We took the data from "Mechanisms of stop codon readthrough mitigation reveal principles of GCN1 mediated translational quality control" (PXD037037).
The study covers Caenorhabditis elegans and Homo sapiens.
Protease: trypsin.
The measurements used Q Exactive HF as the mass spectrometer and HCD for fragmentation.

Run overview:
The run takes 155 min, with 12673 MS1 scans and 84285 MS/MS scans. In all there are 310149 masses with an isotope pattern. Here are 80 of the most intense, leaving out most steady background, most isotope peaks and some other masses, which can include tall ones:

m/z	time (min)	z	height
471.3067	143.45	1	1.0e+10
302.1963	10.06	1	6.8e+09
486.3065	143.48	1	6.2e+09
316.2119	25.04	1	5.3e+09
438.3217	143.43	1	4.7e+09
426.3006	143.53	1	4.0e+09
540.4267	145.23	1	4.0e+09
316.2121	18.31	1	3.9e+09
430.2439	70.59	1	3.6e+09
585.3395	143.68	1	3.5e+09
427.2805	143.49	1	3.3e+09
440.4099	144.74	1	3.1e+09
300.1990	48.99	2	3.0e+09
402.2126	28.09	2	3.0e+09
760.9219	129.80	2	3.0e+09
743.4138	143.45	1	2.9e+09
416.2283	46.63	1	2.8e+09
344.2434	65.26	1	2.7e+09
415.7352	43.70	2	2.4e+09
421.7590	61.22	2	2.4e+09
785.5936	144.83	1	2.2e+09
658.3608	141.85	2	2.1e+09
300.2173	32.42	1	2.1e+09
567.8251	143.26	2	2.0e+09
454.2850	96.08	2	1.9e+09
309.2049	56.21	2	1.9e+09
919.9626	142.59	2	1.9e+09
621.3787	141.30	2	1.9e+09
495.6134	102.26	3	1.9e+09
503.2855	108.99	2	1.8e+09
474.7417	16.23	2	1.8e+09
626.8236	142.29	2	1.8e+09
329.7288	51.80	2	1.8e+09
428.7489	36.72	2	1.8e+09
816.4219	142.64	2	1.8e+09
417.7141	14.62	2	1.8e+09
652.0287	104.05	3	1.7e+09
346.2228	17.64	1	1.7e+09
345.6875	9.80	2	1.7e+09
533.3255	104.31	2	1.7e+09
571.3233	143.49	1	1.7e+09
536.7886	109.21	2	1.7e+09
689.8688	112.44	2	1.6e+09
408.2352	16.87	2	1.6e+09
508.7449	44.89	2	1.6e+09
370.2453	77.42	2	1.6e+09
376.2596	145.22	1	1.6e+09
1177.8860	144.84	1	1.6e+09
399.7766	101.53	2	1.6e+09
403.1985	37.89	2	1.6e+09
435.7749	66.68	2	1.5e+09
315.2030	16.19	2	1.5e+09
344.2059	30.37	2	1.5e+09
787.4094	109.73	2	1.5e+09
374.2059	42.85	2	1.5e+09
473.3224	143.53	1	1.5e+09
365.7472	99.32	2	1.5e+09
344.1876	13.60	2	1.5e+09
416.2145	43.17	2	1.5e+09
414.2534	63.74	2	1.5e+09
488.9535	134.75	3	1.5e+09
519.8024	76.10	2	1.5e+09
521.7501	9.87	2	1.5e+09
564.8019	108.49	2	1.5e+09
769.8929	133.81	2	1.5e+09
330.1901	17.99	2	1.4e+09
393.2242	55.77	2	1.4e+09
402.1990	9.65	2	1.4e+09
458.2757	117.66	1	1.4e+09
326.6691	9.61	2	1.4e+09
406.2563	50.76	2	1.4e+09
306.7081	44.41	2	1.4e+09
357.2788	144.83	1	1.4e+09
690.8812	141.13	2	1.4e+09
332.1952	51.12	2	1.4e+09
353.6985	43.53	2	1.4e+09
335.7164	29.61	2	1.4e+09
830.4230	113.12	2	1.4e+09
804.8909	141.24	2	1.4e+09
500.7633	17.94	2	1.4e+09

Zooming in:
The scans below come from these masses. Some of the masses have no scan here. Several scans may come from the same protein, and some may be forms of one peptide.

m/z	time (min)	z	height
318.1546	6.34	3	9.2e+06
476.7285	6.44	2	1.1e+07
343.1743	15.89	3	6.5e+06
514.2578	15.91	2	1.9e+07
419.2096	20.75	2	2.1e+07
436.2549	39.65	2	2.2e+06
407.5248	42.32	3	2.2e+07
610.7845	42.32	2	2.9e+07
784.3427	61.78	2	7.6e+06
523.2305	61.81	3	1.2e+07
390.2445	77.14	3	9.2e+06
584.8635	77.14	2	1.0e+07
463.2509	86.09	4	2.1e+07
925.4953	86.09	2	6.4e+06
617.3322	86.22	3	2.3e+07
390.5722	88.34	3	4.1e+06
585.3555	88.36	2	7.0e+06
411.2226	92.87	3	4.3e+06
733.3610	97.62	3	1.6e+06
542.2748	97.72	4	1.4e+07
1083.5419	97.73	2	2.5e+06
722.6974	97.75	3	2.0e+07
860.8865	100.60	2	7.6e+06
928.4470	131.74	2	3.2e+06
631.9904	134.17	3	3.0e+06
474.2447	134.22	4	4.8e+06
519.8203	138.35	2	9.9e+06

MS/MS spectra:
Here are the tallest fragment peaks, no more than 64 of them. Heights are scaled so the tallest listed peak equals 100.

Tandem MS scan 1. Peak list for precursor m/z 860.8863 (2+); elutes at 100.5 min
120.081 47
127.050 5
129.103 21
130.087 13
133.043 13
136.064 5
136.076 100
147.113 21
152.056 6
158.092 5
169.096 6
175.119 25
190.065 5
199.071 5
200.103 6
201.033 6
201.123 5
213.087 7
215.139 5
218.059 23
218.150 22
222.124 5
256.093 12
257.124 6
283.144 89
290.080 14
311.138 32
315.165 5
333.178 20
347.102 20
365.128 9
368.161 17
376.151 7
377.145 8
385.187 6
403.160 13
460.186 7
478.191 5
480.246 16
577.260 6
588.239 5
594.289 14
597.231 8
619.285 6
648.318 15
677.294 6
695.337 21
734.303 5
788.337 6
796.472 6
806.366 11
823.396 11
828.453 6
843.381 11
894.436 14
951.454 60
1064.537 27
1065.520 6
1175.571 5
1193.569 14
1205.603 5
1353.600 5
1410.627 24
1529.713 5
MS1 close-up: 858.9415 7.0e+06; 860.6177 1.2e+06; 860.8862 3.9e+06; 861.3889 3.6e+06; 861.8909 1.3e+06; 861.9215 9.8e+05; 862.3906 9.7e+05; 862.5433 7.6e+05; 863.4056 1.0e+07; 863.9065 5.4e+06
Best candidate: YFGC(cam)ELGAQTNFDAK
Estimated probability: 99%
Source protein: Eukaryotic translation initiation factor 5 (C37C3.2, Q22918)
Peak labels:
imm F 120.081
y1-H2O 129.103
y1-NH3 130.087
imm C(cam) 133.043
imm Y 136.076
y1 147.113
int(GC(cam)-CO) 190.065
int(AQ) 200.103
y2-NH3 201.123
int(GC(cam)) 218.059
y2 218.150
int(GAQ) 257.124
a2 283.144
int(C(cam)E) 290.080
b2 311.138
y3-H2O 315.165
y3 333.178
int(GC(cam)E) 347.102
int(FGC(cam)) 365.128
b3 368.161
int(NFD) 377.145
int(GC(cam)EL) 460.186
int(TNFD) 478.191
y4 480.246
y5-NH3 577.260
y5 594.289
y6 695.337
y7-NH3 806.366
y7 823.396
y8 894.436
y9 951.454
y10 1064.537
y11-H2O 1175.571
y11 1193.569
y12 1353.600
y13 1410.627

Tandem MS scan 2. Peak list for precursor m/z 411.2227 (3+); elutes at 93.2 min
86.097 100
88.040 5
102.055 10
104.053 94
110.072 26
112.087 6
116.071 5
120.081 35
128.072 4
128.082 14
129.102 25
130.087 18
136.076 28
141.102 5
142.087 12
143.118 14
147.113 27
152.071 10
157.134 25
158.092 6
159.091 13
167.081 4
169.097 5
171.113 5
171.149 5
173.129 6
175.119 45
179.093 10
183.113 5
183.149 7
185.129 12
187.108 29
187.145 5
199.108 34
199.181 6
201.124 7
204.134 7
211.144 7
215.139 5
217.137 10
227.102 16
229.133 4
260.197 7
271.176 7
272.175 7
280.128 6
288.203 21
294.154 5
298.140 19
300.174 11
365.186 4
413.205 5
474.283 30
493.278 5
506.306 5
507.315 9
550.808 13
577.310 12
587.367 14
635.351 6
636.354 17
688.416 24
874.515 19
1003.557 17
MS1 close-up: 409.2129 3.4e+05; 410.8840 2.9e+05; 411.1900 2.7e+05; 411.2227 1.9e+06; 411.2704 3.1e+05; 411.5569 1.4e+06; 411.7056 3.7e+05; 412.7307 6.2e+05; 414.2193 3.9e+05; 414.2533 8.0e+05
Best candidate: MPEK(cm)TLWIR
Estimated probability: 75%
Source protein: Large ribosomal subunit protein eL19 (rpl-19, O02639), if the peptide is right
Peak labels:
imm L/I 86.097
imm E 102.055
imm M 104.053
imm R-NH3 112.087
y1-NH3 158.092
imm W 159.091
y1 175.119
int(TL-CO) 187.145
int(PE-CO) 199.108
int(TL) 215.139
int(PE) 227.102
y3-NH3^2 229.133
y2-NH3 271.176
y2 288.203
int(PEK(cm)) 413.205
y3 474.283
y7-H2O^2 493.278
y8^2 550.808
y4 587.367
y5 688.416
y6 874.515
y7 1003.557

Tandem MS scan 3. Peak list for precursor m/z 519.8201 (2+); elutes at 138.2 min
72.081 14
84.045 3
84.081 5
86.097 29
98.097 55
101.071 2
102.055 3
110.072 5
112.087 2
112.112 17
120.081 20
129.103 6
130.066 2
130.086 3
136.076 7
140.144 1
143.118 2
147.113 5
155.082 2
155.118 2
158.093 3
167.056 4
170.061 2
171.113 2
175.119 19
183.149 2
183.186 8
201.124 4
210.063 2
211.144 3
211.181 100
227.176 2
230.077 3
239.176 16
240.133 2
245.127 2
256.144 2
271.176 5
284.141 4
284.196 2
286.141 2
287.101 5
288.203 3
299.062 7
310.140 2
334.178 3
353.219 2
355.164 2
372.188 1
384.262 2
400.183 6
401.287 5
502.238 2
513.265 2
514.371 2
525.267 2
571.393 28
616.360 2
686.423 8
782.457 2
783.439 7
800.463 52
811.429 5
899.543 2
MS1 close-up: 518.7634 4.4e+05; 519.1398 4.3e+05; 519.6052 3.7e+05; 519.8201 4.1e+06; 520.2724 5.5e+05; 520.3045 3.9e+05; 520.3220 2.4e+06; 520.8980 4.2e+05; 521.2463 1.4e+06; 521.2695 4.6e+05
Best candidate: (+26)-LVNDGLIIR
Estimated probability: 85%
Source protein: Large ribosomal subunit protein eL19 (rpl-19, O02639)
Peak labels:
imm V 72.081
imm L/I 86.097
imm R-NH3 112.087
a1 112.112
int(GL-CO) 143.118
y1-NH3 158.093
int(GL) 171.113
y1 175.119
a2 211.181
int(LI) 227.176
int(ND) 230.077
b2 239.176
y2-NH3 271.176
int(GLI) 284.196
int(DGL) 286.141
int(NDG) 287.101
y2 288.203
b3 353.219
y3-NH3 384.262
int(NDGL) 400.183
y3 401.287
y4 514.371
b5 525.267
y5 571.393
y6 686.423
y7-H2O 782.457
y7-NH3 783.439
y7 800.463

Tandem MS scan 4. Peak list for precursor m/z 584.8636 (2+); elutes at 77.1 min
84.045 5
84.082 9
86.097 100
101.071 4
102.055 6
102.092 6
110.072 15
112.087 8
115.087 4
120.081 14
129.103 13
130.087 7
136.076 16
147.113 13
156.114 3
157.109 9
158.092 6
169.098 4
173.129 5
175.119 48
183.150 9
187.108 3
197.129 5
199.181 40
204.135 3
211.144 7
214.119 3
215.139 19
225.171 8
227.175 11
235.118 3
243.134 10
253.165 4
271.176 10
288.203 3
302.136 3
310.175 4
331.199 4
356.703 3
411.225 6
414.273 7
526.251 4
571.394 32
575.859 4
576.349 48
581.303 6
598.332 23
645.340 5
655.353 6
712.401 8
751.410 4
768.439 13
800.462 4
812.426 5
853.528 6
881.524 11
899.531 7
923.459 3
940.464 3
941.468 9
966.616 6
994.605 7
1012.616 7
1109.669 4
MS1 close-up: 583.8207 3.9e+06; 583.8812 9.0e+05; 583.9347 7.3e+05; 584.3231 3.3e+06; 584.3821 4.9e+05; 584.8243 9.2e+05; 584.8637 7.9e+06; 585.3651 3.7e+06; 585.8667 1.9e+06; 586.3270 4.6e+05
Against scan 3, this peptide measures about 130.09 Da heavier. Recurring here: that scan's y1, y2, y5 and y7. Moved by the same mass: scan 3's b5 to 655.353 (b6 here).
Best candidate: RLVNDGLIIR
Estimated probability: 99%
Source protein: Large ribosomal subunit protein eL19 (rpl-19, O02639)
Peak labels:
imm L/I 86.097
imm R-NH3 112.087
y1-H2O 157.109
y1-NH3 158.092
y1 175.119
int(LI-CO) 199.181
int(VN) 214.119
int(LI) 227.175
b2-NH3 253.165
y2-NH3 271.176
y2 288.203
y5 571.394
precursor-H2O^2 575.859
precursor-NH3^2 576.349
b5-NH3 581.303
b5 598.332
b6 655.353
b7-NH3 751.410
b7 768.439
y7 800.462
a8 853.528
b8 881.524
y8 899.531
a9 966.616
b9 994.605
y9 1012.616

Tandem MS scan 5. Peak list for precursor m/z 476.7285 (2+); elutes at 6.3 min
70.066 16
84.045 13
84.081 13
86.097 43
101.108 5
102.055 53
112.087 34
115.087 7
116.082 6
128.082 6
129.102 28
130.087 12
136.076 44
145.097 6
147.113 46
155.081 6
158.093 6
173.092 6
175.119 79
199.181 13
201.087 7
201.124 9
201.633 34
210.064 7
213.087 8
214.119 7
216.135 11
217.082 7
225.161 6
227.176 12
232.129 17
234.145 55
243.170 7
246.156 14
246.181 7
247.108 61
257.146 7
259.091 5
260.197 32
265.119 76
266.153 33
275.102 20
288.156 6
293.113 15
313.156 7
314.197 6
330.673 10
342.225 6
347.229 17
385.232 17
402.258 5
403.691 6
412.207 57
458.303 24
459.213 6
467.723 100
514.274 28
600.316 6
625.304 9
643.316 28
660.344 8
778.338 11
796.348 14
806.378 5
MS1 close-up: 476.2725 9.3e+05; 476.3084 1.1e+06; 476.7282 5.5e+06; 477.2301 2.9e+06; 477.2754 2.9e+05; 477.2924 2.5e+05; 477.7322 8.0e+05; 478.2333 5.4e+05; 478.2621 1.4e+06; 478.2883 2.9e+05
Best candidate: EYEEARR
Estimated probability: 99%
Source protein: Large ribosomal subunit protein eL19 (rpl-19, O02639)
Peak labels:
imm E-H2O 84.045
a1 102.055
imm R-NH3 112.087
imm Y 136.076
y1-NH3 158.093
int(EA-CO) 173.092
y1 175.119
int(EA) 201.087
y4-H2O^2 257.146
int(EE) 259.091
a2 265.119
y4^2 266.153
b2-H2O 275.102
b2 293.113
y2-NH3 314.197
y5^2 330.673
y3-NH3 385.232
y3 402.258
y6-NH3^2 403.691
y6^2 412.207
precursor-H2O^2 467.723
y4-NH3 514.274
y5-NH3 643.316
y5 660.344
b6 778.338
y6-NH3 806.378

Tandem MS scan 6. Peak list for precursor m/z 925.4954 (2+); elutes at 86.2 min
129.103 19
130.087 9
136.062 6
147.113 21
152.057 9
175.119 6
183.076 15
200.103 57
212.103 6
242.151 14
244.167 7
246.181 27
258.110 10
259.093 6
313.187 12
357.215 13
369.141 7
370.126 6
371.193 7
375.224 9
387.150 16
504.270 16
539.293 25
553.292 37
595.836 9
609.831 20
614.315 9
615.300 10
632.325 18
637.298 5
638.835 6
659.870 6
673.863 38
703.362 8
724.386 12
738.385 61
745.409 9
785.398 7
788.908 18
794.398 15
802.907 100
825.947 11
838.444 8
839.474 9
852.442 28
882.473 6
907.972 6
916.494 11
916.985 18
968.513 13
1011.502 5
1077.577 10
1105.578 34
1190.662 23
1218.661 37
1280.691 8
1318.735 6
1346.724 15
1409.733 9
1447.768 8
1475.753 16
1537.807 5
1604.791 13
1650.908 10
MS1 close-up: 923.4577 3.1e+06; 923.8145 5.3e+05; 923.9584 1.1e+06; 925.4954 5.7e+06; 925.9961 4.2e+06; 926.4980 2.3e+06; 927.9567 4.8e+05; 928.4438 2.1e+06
Best candidate: AQLQELREHIQEEVK
Estimated probability: 99%
Source protein: ATPase inhibitor mai-2, mitochondrial (mai-2, O44441)
Peak labels:
y1-H2O 129.103
y1-NH3 130.087
y1 147.113
b2-NH3 183.076
b2 200.103
int(QL) 242.151
y2 246.181
int(QE) 258.110
int(EE) 259.093
b3 313.187
y3-H2O 357.215
int(QEE-H2O) 369.141
int(LQE) 371.193
y3 375.224
int(QEE) 387.150
y4 504.270
b9^2 553.292
b10^2 609.831
y5-H2O 614.315
y5-NH3 615.300
y5 632.325
b11^2 673.863
b12^2 738.385
y6 745.409
b13-NH3^2 794.398
b13^2 802.907
y13^2 825.947
b7 839.474
b14^2 852.442
y7 882.473
precursor-H2O^2 916.494
precursor-NH3^2 916.985
b8 968.513
y8 1011.502
a9 1077.577
b9 1105.578
a10 1190.662
b10 1218.661
y10 1280.691
b11 1346.724
y11 1409.733
a12 1447.768
b12 1475.753
y12 1537.807
b13 1604.791

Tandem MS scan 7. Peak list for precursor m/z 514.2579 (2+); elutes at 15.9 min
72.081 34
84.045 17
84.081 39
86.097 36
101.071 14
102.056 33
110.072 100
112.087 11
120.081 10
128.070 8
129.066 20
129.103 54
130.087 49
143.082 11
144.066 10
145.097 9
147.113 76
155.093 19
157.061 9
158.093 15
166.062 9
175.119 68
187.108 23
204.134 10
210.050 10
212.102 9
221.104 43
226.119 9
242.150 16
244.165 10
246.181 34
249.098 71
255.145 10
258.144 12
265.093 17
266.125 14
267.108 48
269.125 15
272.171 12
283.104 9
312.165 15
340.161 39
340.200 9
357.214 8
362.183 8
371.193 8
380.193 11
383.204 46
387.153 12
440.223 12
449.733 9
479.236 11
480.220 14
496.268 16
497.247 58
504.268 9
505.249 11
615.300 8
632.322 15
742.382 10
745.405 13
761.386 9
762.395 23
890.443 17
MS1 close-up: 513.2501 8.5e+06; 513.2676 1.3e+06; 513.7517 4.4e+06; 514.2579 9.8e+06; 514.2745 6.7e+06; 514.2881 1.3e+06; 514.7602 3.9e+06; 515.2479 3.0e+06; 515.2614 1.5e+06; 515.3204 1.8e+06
Relative to scan 6, the neutral mass is about 822.48 Da lighter. Recurring here: that scan's y1, y2, y4, y5 and y6. Shifted by that mass: that scan's b9 to 283.104 (b2 here).
Best candidate: EH(ox)IQEEVK
Estimated probability: 90%
Source protein: ATPase inhibitor mai-2, mitochondrial (mai-2, O44441)
Peak labels:
imm V 72.081
imm E-H2O 84.045
imm K-NH3 84.081
imm L/I 86.097
imm Q 101.071
a1 102.056
imm H 110.072
y1-H2O 129.103
y1-NH3 130.087
y1 147.113
y2 246.181
b2-H2O 265.093
b2 283.104
y3-H2O 357.214
int(IQE) 371.193
int(QEE) 387.153
y7^2 449.733
y4 504.268
precursor-H2O^2 505.249
y5-NH3 615.300
y5 632.322
y6 745.405

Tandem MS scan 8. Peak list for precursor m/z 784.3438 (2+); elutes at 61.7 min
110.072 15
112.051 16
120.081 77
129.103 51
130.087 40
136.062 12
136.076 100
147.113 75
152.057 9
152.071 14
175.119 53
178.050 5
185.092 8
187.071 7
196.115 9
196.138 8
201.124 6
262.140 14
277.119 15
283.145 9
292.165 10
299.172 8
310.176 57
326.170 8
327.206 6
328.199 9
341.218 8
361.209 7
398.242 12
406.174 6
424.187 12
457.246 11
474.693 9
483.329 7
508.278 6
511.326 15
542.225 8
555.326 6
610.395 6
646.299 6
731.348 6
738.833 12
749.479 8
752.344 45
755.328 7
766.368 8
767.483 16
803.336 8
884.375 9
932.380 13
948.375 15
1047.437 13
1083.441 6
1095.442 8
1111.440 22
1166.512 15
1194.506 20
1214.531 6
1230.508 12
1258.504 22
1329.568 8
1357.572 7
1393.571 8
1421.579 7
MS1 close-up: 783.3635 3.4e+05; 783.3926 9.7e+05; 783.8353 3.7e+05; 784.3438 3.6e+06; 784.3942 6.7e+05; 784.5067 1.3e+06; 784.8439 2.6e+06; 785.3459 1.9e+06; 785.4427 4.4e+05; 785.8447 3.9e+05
Best candidate: M(ox)EAAREDEYFYK
Estimated probability: 90%
Source protein: ATPase inhibitor mai-2, mitochondrial (mai-2, O44441)
Peak labels:
imm F 120.081
y1-H2O 129.103
y1-NH3 130.087
imm Y 136.076
y1 147.113
y2-H2O 292.165
y2 310.176
y6-NH3^2 424.187
y3 457.246
b8^2 474.693
y10^2 646.299
y5-H2O 731.348
precursor-CH4SO^2 752.344
b8-CH4SO 884.375
b8 948.375
b9-CH4SO 1047.437
a9 1083.441
b9 1111.440
b10-CH4SO 1194.506
a10 1230.508
b10 1258.504
b11-CH4SO 1357.572
a11 1393.571
b11 1421.579

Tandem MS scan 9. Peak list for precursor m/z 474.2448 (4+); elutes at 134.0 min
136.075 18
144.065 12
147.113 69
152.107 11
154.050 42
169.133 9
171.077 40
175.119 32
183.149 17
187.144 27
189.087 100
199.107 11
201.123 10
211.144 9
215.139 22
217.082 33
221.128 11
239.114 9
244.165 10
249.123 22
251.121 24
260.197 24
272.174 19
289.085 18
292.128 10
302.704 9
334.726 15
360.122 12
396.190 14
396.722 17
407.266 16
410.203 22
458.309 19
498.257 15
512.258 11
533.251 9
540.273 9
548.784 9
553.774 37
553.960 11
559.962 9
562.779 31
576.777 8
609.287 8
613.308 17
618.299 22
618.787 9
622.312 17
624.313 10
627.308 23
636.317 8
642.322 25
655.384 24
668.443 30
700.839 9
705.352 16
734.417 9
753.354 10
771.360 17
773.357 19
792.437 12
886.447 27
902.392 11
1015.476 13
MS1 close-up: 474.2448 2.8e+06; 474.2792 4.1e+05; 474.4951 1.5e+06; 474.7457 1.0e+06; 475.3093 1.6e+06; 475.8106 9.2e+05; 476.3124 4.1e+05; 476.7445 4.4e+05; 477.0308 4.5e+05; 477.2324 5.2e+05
Best candidate: SEEQRLDMLHTFFLK
Estimated probability: 90%
Source protein: Eukaryotic translation initiation factor 5 (C37C3.2, Q22918)
Peak labels:
y1 147.113
a2 189.087
b2 217.082
y2 260.197
int(TFF) 396.190
y6^2 396.722
y3 407.266
int(HTFF) 533.251
y13^3 559.962
y5 655.384
y6 792.437

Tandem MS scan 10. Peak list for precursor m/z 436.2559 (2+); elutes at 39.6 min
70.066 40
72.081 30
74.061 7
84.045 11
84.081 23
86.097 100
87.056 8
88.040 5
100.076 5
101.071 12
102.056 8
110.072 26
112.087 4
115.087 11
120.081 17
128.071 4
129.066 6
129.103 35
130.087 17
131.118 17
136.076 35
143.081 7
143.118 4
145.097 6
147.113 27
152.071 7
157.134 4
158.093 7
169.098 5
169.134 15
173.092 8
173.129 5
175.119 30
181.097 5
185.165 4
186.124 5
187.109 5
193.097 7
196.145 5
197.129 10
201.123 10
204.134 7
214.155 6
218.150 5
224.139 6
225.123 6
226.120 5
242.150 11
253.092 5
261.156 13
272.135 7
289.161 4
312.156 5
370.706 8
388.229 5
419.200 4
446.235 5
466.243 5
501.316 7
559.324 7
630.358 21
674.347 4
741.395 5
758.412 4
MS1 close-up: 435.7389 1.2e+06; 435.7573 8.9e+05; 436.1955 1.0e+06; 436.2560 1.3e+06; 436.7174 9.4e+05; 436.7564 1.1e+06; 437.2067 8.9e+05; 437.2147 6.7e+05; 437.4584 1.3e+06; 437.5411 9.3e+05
Best candidate: LQELVNR
Estimated probability: 95%
Source protein: DNA-directed RNA polymerase II subunit RPB1 (ama-1, P16356)
Peak labels:
imm V 72.081
imm E-H2O 84.045
imm L/I 86.097
imm N 87.056
imm Q 101.071
imm E 102.056
imm R-NH3 112.087
y1-NH3 158.093
y1 175.119
a2 214.155
b2-H2O 224.139
b2-NH3 225.123
b2 242.150
y2-NH3 272.135
y2 289.161
y6-H2O^2 370.706
y3 388.229
y4 501.316
y5 630.358
y6-NH3 741.395
y6 758.412

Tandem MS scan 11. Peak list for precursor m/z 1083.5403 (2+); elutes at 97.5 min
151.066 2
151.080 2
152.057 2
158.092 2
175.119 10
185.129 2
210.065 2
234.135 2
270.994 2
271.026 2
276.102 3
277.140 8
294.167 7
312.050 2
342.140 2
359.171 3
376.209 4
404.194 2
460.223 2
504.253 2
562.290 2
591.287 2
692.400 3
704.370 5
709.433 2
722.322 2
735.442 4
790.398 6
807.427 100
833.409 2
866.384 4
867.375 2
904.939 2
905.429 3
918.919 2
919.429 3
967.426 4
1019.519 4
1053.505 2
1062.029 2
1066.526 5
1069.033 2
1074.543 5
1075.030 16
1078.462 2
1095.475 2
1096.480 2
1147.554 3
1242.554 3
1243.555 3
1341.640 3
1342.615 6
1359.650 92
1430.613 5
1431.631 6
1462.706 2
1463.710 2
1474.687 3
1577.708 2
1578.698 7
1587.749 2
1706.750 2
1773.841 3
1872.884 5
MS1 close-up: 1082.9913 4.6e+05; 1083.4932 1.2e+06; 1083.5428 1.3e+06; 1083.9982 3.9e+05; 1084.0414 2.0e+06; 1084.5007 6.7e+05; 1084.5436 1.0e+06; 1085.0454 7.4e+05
Best candidate: HRVWLDPNEVSEISGANSR
Estimated probability: 99%
Source protein: Large ribosomal subunit protein eL19 (rpl-19, O02639)
Peak labels:
y1-NH3 158.092
y1 175.119
b2-NH3 277.140
b2 294.167
y3-NH3 359.171
b3-NH3 376.209
y5 504.253
b4-NH3 562.290
y6 591.287
b5 692.400
y7 704.370
b6-NH3 790.398
b6 807.427
y8 833.409
y10 1019.519
precursor-H2O^2 1074.543
precursor-NH3^2 1075.030
b9 1147.554
y13-H2O 1341.640
y13-NH3 1342.615
y13 1359.650
b12 1462.706
b12 iso1 1463.710
y14 1474.687
y15 1587.749
y16 1773.841

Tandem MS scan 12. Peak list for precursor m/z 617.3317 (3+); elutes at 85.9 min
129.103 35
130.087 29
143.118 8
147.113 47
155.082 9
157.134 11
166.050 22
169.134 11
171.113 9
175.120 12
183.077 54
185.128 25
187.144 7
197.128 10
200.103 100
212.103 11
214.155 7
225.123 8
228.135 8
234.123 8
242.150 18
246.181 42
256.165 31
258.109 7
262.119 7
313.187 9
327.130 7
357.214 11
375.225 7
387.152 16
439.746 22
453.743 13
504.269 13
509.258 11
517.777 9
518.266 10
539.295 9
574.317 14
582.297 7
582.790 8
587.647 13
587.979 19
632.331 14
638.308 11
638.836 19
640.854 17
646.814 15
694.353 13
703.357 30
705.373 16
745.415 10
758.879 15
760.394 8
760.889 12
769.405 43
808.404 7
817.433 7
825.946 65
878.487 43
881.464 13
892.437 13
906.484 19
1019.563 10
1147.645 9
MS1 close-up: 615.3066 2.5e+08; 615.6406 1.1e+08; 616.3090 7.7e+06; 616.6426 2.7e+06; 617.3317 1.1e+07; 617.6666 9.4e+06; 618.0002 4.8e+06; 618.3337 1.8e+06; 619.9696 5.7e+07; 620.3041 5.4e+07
Same neutral mass as scan 6, at another charge and at about the same time. The peaks in common include scan 6's b3, y1, y2, y3, y4, y5, y6 and y13^2.
Best candidate: AQLQELREHIQEEVK
Estimated probability: 99%
Source protein: ATPase inhibitor mai-2, mitochondrial (mai-2, O44441)
Peak labels:
y1-H2O 129.103
y1-NH3 130.087
y1 147.113
b2-NH3 183.077
b2 200.103
int(QL-CO) 214.155
int(QL) 242.150
y2 246.181
int(QE) 258.109
b3 313.187
y3-H2O 357.214
y3 375.225
int(QEE) 387.152
y4 504.269
y5 632.331
y10^2 640.854
y11^2 705.373
y6 745.415
y12-H2O^2 760.394
y12-NH3^2 760.889
y12^2 769.405
y13-NH3^2 817.433
y13^2 825.946
y14-NH3^2 881.464

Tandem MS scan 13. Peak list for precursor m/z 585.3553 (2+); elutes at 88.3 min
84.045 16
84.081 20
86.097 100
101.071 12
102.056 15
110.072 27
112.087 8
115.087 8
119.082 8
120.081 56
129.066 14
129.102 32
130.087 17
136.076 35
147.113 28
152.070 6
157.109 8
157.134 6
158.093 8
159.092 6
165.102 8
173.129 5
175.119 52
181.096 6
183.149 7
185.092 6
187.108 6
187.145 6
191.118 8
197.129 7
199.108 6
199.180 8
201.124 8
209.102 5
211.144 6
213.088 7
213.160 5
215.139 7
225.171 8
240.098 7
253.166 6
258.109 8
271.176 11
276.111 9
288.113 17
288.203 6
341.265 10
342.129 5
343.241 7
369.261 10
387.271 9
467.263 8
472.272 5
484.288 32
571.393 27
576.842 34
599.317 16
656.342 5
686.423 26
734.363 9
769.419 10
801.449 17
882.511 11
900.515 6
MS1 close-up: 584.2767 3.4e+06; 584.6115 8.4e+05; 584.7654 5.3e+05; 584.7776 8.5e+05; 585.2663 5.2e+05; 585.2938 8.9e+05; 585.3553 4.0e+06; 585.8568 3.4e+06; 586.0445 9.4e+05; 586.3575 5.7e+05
Against scan 4, this peptide measures about 0.98 Da heavier. Recurring here: that scan's y1, y2 and y5. Shifted by that mass: that scan's b5 to 599.317, b6 to 656.342, b7 to 769.419, b8 to 882.511, y7 to 801.449.
Best candidate: RLVN(deam)DGLIIR
Estimated probability: 99%
Source protein: Large ribosomal subunit protein eL19 (rpl-19, O02639)
Peak labels:
imm L/I 86.097
imm R-NH3 112.087
y1-H2O 157.109
y1-NH3 158.093
y1 175.119
int(LV) 213.160
b2-NH3 253.166
y2-NH3 271.176
y2 288.203
a3 341.265
b3 369.261
b4-NH3 467.263
b4 484.288
y5 571.393
precursor-NH3^2 576.842
b5 599.317
b6 656.342
y6 686.423
b7 769.419
y7 801.449
b8 882.511
y8 900.515

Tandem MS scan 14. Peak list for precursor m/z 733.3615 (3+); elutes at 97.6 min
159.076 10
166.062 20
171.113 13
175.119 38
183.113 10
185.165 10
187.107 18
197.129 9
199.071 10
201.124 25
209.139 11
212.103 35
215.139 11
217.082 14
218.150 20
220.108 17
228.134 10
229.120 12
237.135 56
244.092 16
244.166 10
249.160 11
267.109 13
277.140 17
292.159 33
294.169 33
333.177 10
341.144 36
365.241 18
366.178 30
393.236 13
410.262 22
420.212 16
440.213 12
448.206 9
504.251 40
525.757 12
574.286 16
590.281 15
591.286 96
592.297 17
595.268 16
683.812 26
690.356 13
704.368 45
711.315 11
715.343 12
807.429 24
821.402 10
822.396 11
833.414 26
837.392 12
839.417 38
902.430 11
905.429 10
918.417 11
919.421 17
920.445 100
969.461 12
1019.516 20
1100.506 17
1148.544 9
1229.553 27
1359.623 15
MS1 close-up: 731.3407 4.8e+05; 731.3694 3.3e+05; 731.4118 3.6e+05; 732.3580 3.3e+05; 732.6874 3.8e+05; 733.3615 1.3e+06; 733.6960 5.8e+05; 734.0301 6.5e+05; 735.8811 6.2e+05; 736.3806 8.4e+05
Relative to scan 11, this peptide measures about 32.00 Da heavier. Recurring here: scan 11's b2, y1, y5, y6, y7, y8 and y10. Shifted by that mass: that scan's b6 to 839.417.
Best candidate: HRVW(diox)LDPNEVSEISGANSR
Estimated probability: 85%
Source protein: Large ribosomal subunit protein eL19 (rpl-19, O02639)
Peak labels:
y1 175.119
int(IS-H2O) 183.113
int(VS) 187.107
int(SE-H2O) 199.071
int(IS) 201.124
int(PN) 212.103
int(SE) 217.082
int(LD) 229.120
int(NE) 244.092
b2-NH3 277.140
b2 294.169
int(PNE) 341.144
a3 365.241
b3 393.236
b6^2 420.212
int(LDPN) 440.213
y5 504.251
b8^2 525.757
b9^2 590.281
y6 591.286
y7 704.368
b6-H2O 821.402
b6-NH3 822.396
y8 833.414
b6 839.417
y9-H2O 902.430
y9 920.445
y10 1019.516
y11 1148.544

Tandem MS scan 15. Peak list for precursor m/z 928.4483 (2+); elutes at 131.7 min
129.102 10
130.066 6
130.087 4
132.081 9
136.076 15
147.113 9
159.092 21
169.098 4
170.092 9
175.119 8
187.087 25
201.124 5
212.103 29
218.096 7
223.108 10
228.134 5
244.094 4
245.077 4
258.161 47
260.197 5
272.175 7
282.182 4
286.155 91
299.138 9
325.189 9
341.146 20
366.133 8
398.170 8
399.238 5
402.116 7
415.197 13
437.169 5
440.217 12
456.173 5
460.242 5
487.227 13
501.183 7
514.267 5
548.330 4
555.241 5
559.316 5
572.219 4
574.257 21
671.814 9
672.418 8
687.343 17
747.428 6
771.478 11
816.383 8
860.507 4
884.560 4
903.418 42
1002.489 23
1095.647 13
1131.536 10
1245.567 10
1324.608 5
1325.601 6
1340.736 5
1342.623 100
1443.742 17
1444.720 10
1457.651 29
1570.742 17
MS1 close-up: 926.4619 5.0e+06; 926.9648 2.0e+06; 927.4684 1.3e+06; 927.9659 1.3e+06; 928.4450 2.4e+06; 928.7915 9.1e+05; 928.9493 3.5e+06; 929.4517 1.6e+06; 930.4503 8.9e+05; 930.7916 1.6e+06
Best candidate: VWLDPNEVSEISGAN(-nh3)SR
Estimated probability: 70%
Source protein: Large ribosomal subunit protein eL19 (rpl-19, O02639), if the peptide is right
Peak labels:
imm W 159.092
y1 175.119
int(IS) 201.124
int(PN) 212.103
int(NE) 244.094
a2 258.161
b2 286.155
int(PNE) 341.146
b3 399.238
int(WLD) 415.197
int(LDPN) 440.217
int(DPNE) 456.173
y5 487.227
b4 514.267
y6 574.257
y13^2 671.814
y7 687.343
y8 816.383
y9 903.418
y10 1002.489
y11 1131.536
y12 1245.567
y13-H2O 1324.608
y13-NH3 1325.601
y13 1342.623
y14 1457.651
y15 1570.742

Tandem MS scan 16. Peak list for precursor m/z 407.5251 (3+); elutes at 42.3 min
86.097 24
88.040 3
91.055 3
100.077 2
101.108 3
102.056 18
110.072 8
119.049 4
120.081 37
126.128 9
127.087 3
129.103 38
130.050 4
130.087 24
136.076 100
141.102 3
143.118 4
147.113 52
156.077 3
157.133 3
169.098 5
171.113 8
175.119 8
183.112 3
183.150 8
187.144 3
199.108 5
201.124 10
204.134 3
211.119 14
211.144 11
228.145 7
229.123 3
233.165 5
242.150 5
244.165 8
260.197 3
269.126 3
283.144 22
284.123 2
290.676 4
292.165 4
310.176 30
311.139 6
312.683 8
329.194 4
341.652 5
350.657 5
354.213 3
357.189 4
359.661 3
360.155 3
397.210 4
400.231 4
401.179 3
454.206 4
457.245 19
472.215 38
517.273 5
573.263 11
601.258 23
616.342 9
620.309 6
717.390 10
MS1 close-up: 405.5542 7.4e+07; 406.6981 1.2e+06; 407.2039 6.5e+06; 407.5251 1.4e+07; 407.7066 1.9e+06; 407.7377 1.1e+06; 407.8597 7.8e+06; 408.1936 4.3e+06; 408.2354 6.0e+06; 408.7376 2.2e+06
Against scan 8, the neutral mass is about 347.12 Da lighter. Shared peaks include that scan's y1, y2 and y3. Moved by the same mass: scan 8's b8 to 601.258 (b5 here).
Best candidate: AREDEYFYK
Estimated probability: 99%
Source protein: ATPase inhibitor mai-2, mitochondrial (mai-2, O44441)
Peak labels:
imm D 88.040
imm K 101.108
imm E 102.056
imm F 120.081
y1-H2O 129.103
y1-NH3 130.087
imm Y 136.076
y1 147.113
b2-NH3 211.119
b2 228.145
y3^2 229.123
int(YF-CO) 283.144
y2-H2O 292.165
y2 310.176
int(YF) 311.139
a3 329.194
b3 357.189
int(RED) 401.179
b4-H2O 454.206
y3 457.245
b4 472.215
a5 573.263
b5 601.258
y4 620.309

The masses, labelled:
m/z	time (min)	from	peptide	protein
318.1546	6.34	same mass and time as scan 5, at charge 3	EYEEARR	rpl-19
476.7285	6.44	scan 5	EYEEARR	rpl-19
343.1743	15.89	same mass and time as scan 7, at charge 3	EH(ox)IQEEVK	mai-2
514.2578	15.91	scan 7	EH(ox)IQEEVK	mai-2
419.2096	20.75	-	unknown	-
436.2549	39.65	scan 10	LQELVNR	ama-1
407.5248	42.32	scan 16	AREDEYFYK	mai-2
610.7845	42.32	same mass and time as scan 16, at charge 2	AREDEYFYK	mai-2
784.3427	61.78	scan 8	M(ox)EAAREDEYFYK	mai-2
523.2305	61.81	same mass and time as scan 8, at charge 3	M(ox)EAAREDEYFYK	mai-2
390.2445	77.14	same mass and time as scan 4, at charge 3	RLVNDGLIIR	rpl-19
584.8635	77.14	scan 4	RLVNDGLIIR	rpl-19
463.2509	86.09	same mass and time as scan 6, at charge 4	AQLQELREHIQEEVK	mai-2
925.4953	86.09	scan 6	AQLQELREHIQEEVK	mai-2
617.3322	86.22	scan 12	AQLQELREHIQEEVK	mai-2
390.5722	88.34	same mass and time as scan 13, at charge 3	RLVN(deam)DGLIIR	rpl-19
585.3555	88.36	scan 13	RLVN(deam)DGLIIR	rpl-19
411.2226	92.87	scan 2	MPEK(cm)TLWIR (uncertain)	rpl-19, if the peptide is right
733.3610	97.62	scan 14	HRVW(diox)LDPNEVSEISGANSR	rpl-19
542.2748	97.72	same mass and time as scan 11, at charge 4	HRVWLDPNEVSEISGANSR	rpl-19
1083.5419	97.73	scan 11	HRVWLDPNEVSEISGANSR	rpl-19
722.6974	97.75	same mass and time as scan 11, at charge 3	HRVWLDPNEVSEISGANSR	rpl-19
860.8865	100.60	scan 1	YFGC(cam)ELGAQTNFDAK	C37C3.2
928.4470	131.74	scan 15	VWLDPNEVSEISGAN(-nh3)SR (uncertain)	rpl-19, if the peptide is right
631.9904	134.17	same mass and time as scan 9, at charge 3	SEEQRLDMLHTFFLK	C37C3.2
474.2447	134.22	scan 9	SEEQRLDMLHTFFLK	C37C3.2
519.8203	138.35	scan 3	(+26)-LVNDGLIIR	rpl-19

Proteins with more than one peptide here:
- Scans 1 and 9: 2 peptides of Eukaryotic translation initiation factor 5 (C37C3.2, Q22918). These scans cover residues 56-70 and 218-232 of its 436 residues.
- Scans 3, 4, 5, 11, 13 and 14: 4 peptides of Large ribosomal subunit protein eL19 (rpl-19, O02639). These scans cover residues 20-38, 43-52 and 65-71 of its 198 residues. Scans 2 and 15 may belong here too.
- Scans 6, 7, 8, 12 and 16: 4 peptides of ATPase inhibitor mai-2, mitochondrial (mai-2, O44441). These scans cover residues 47-58 and 62-76 of its 109 residues.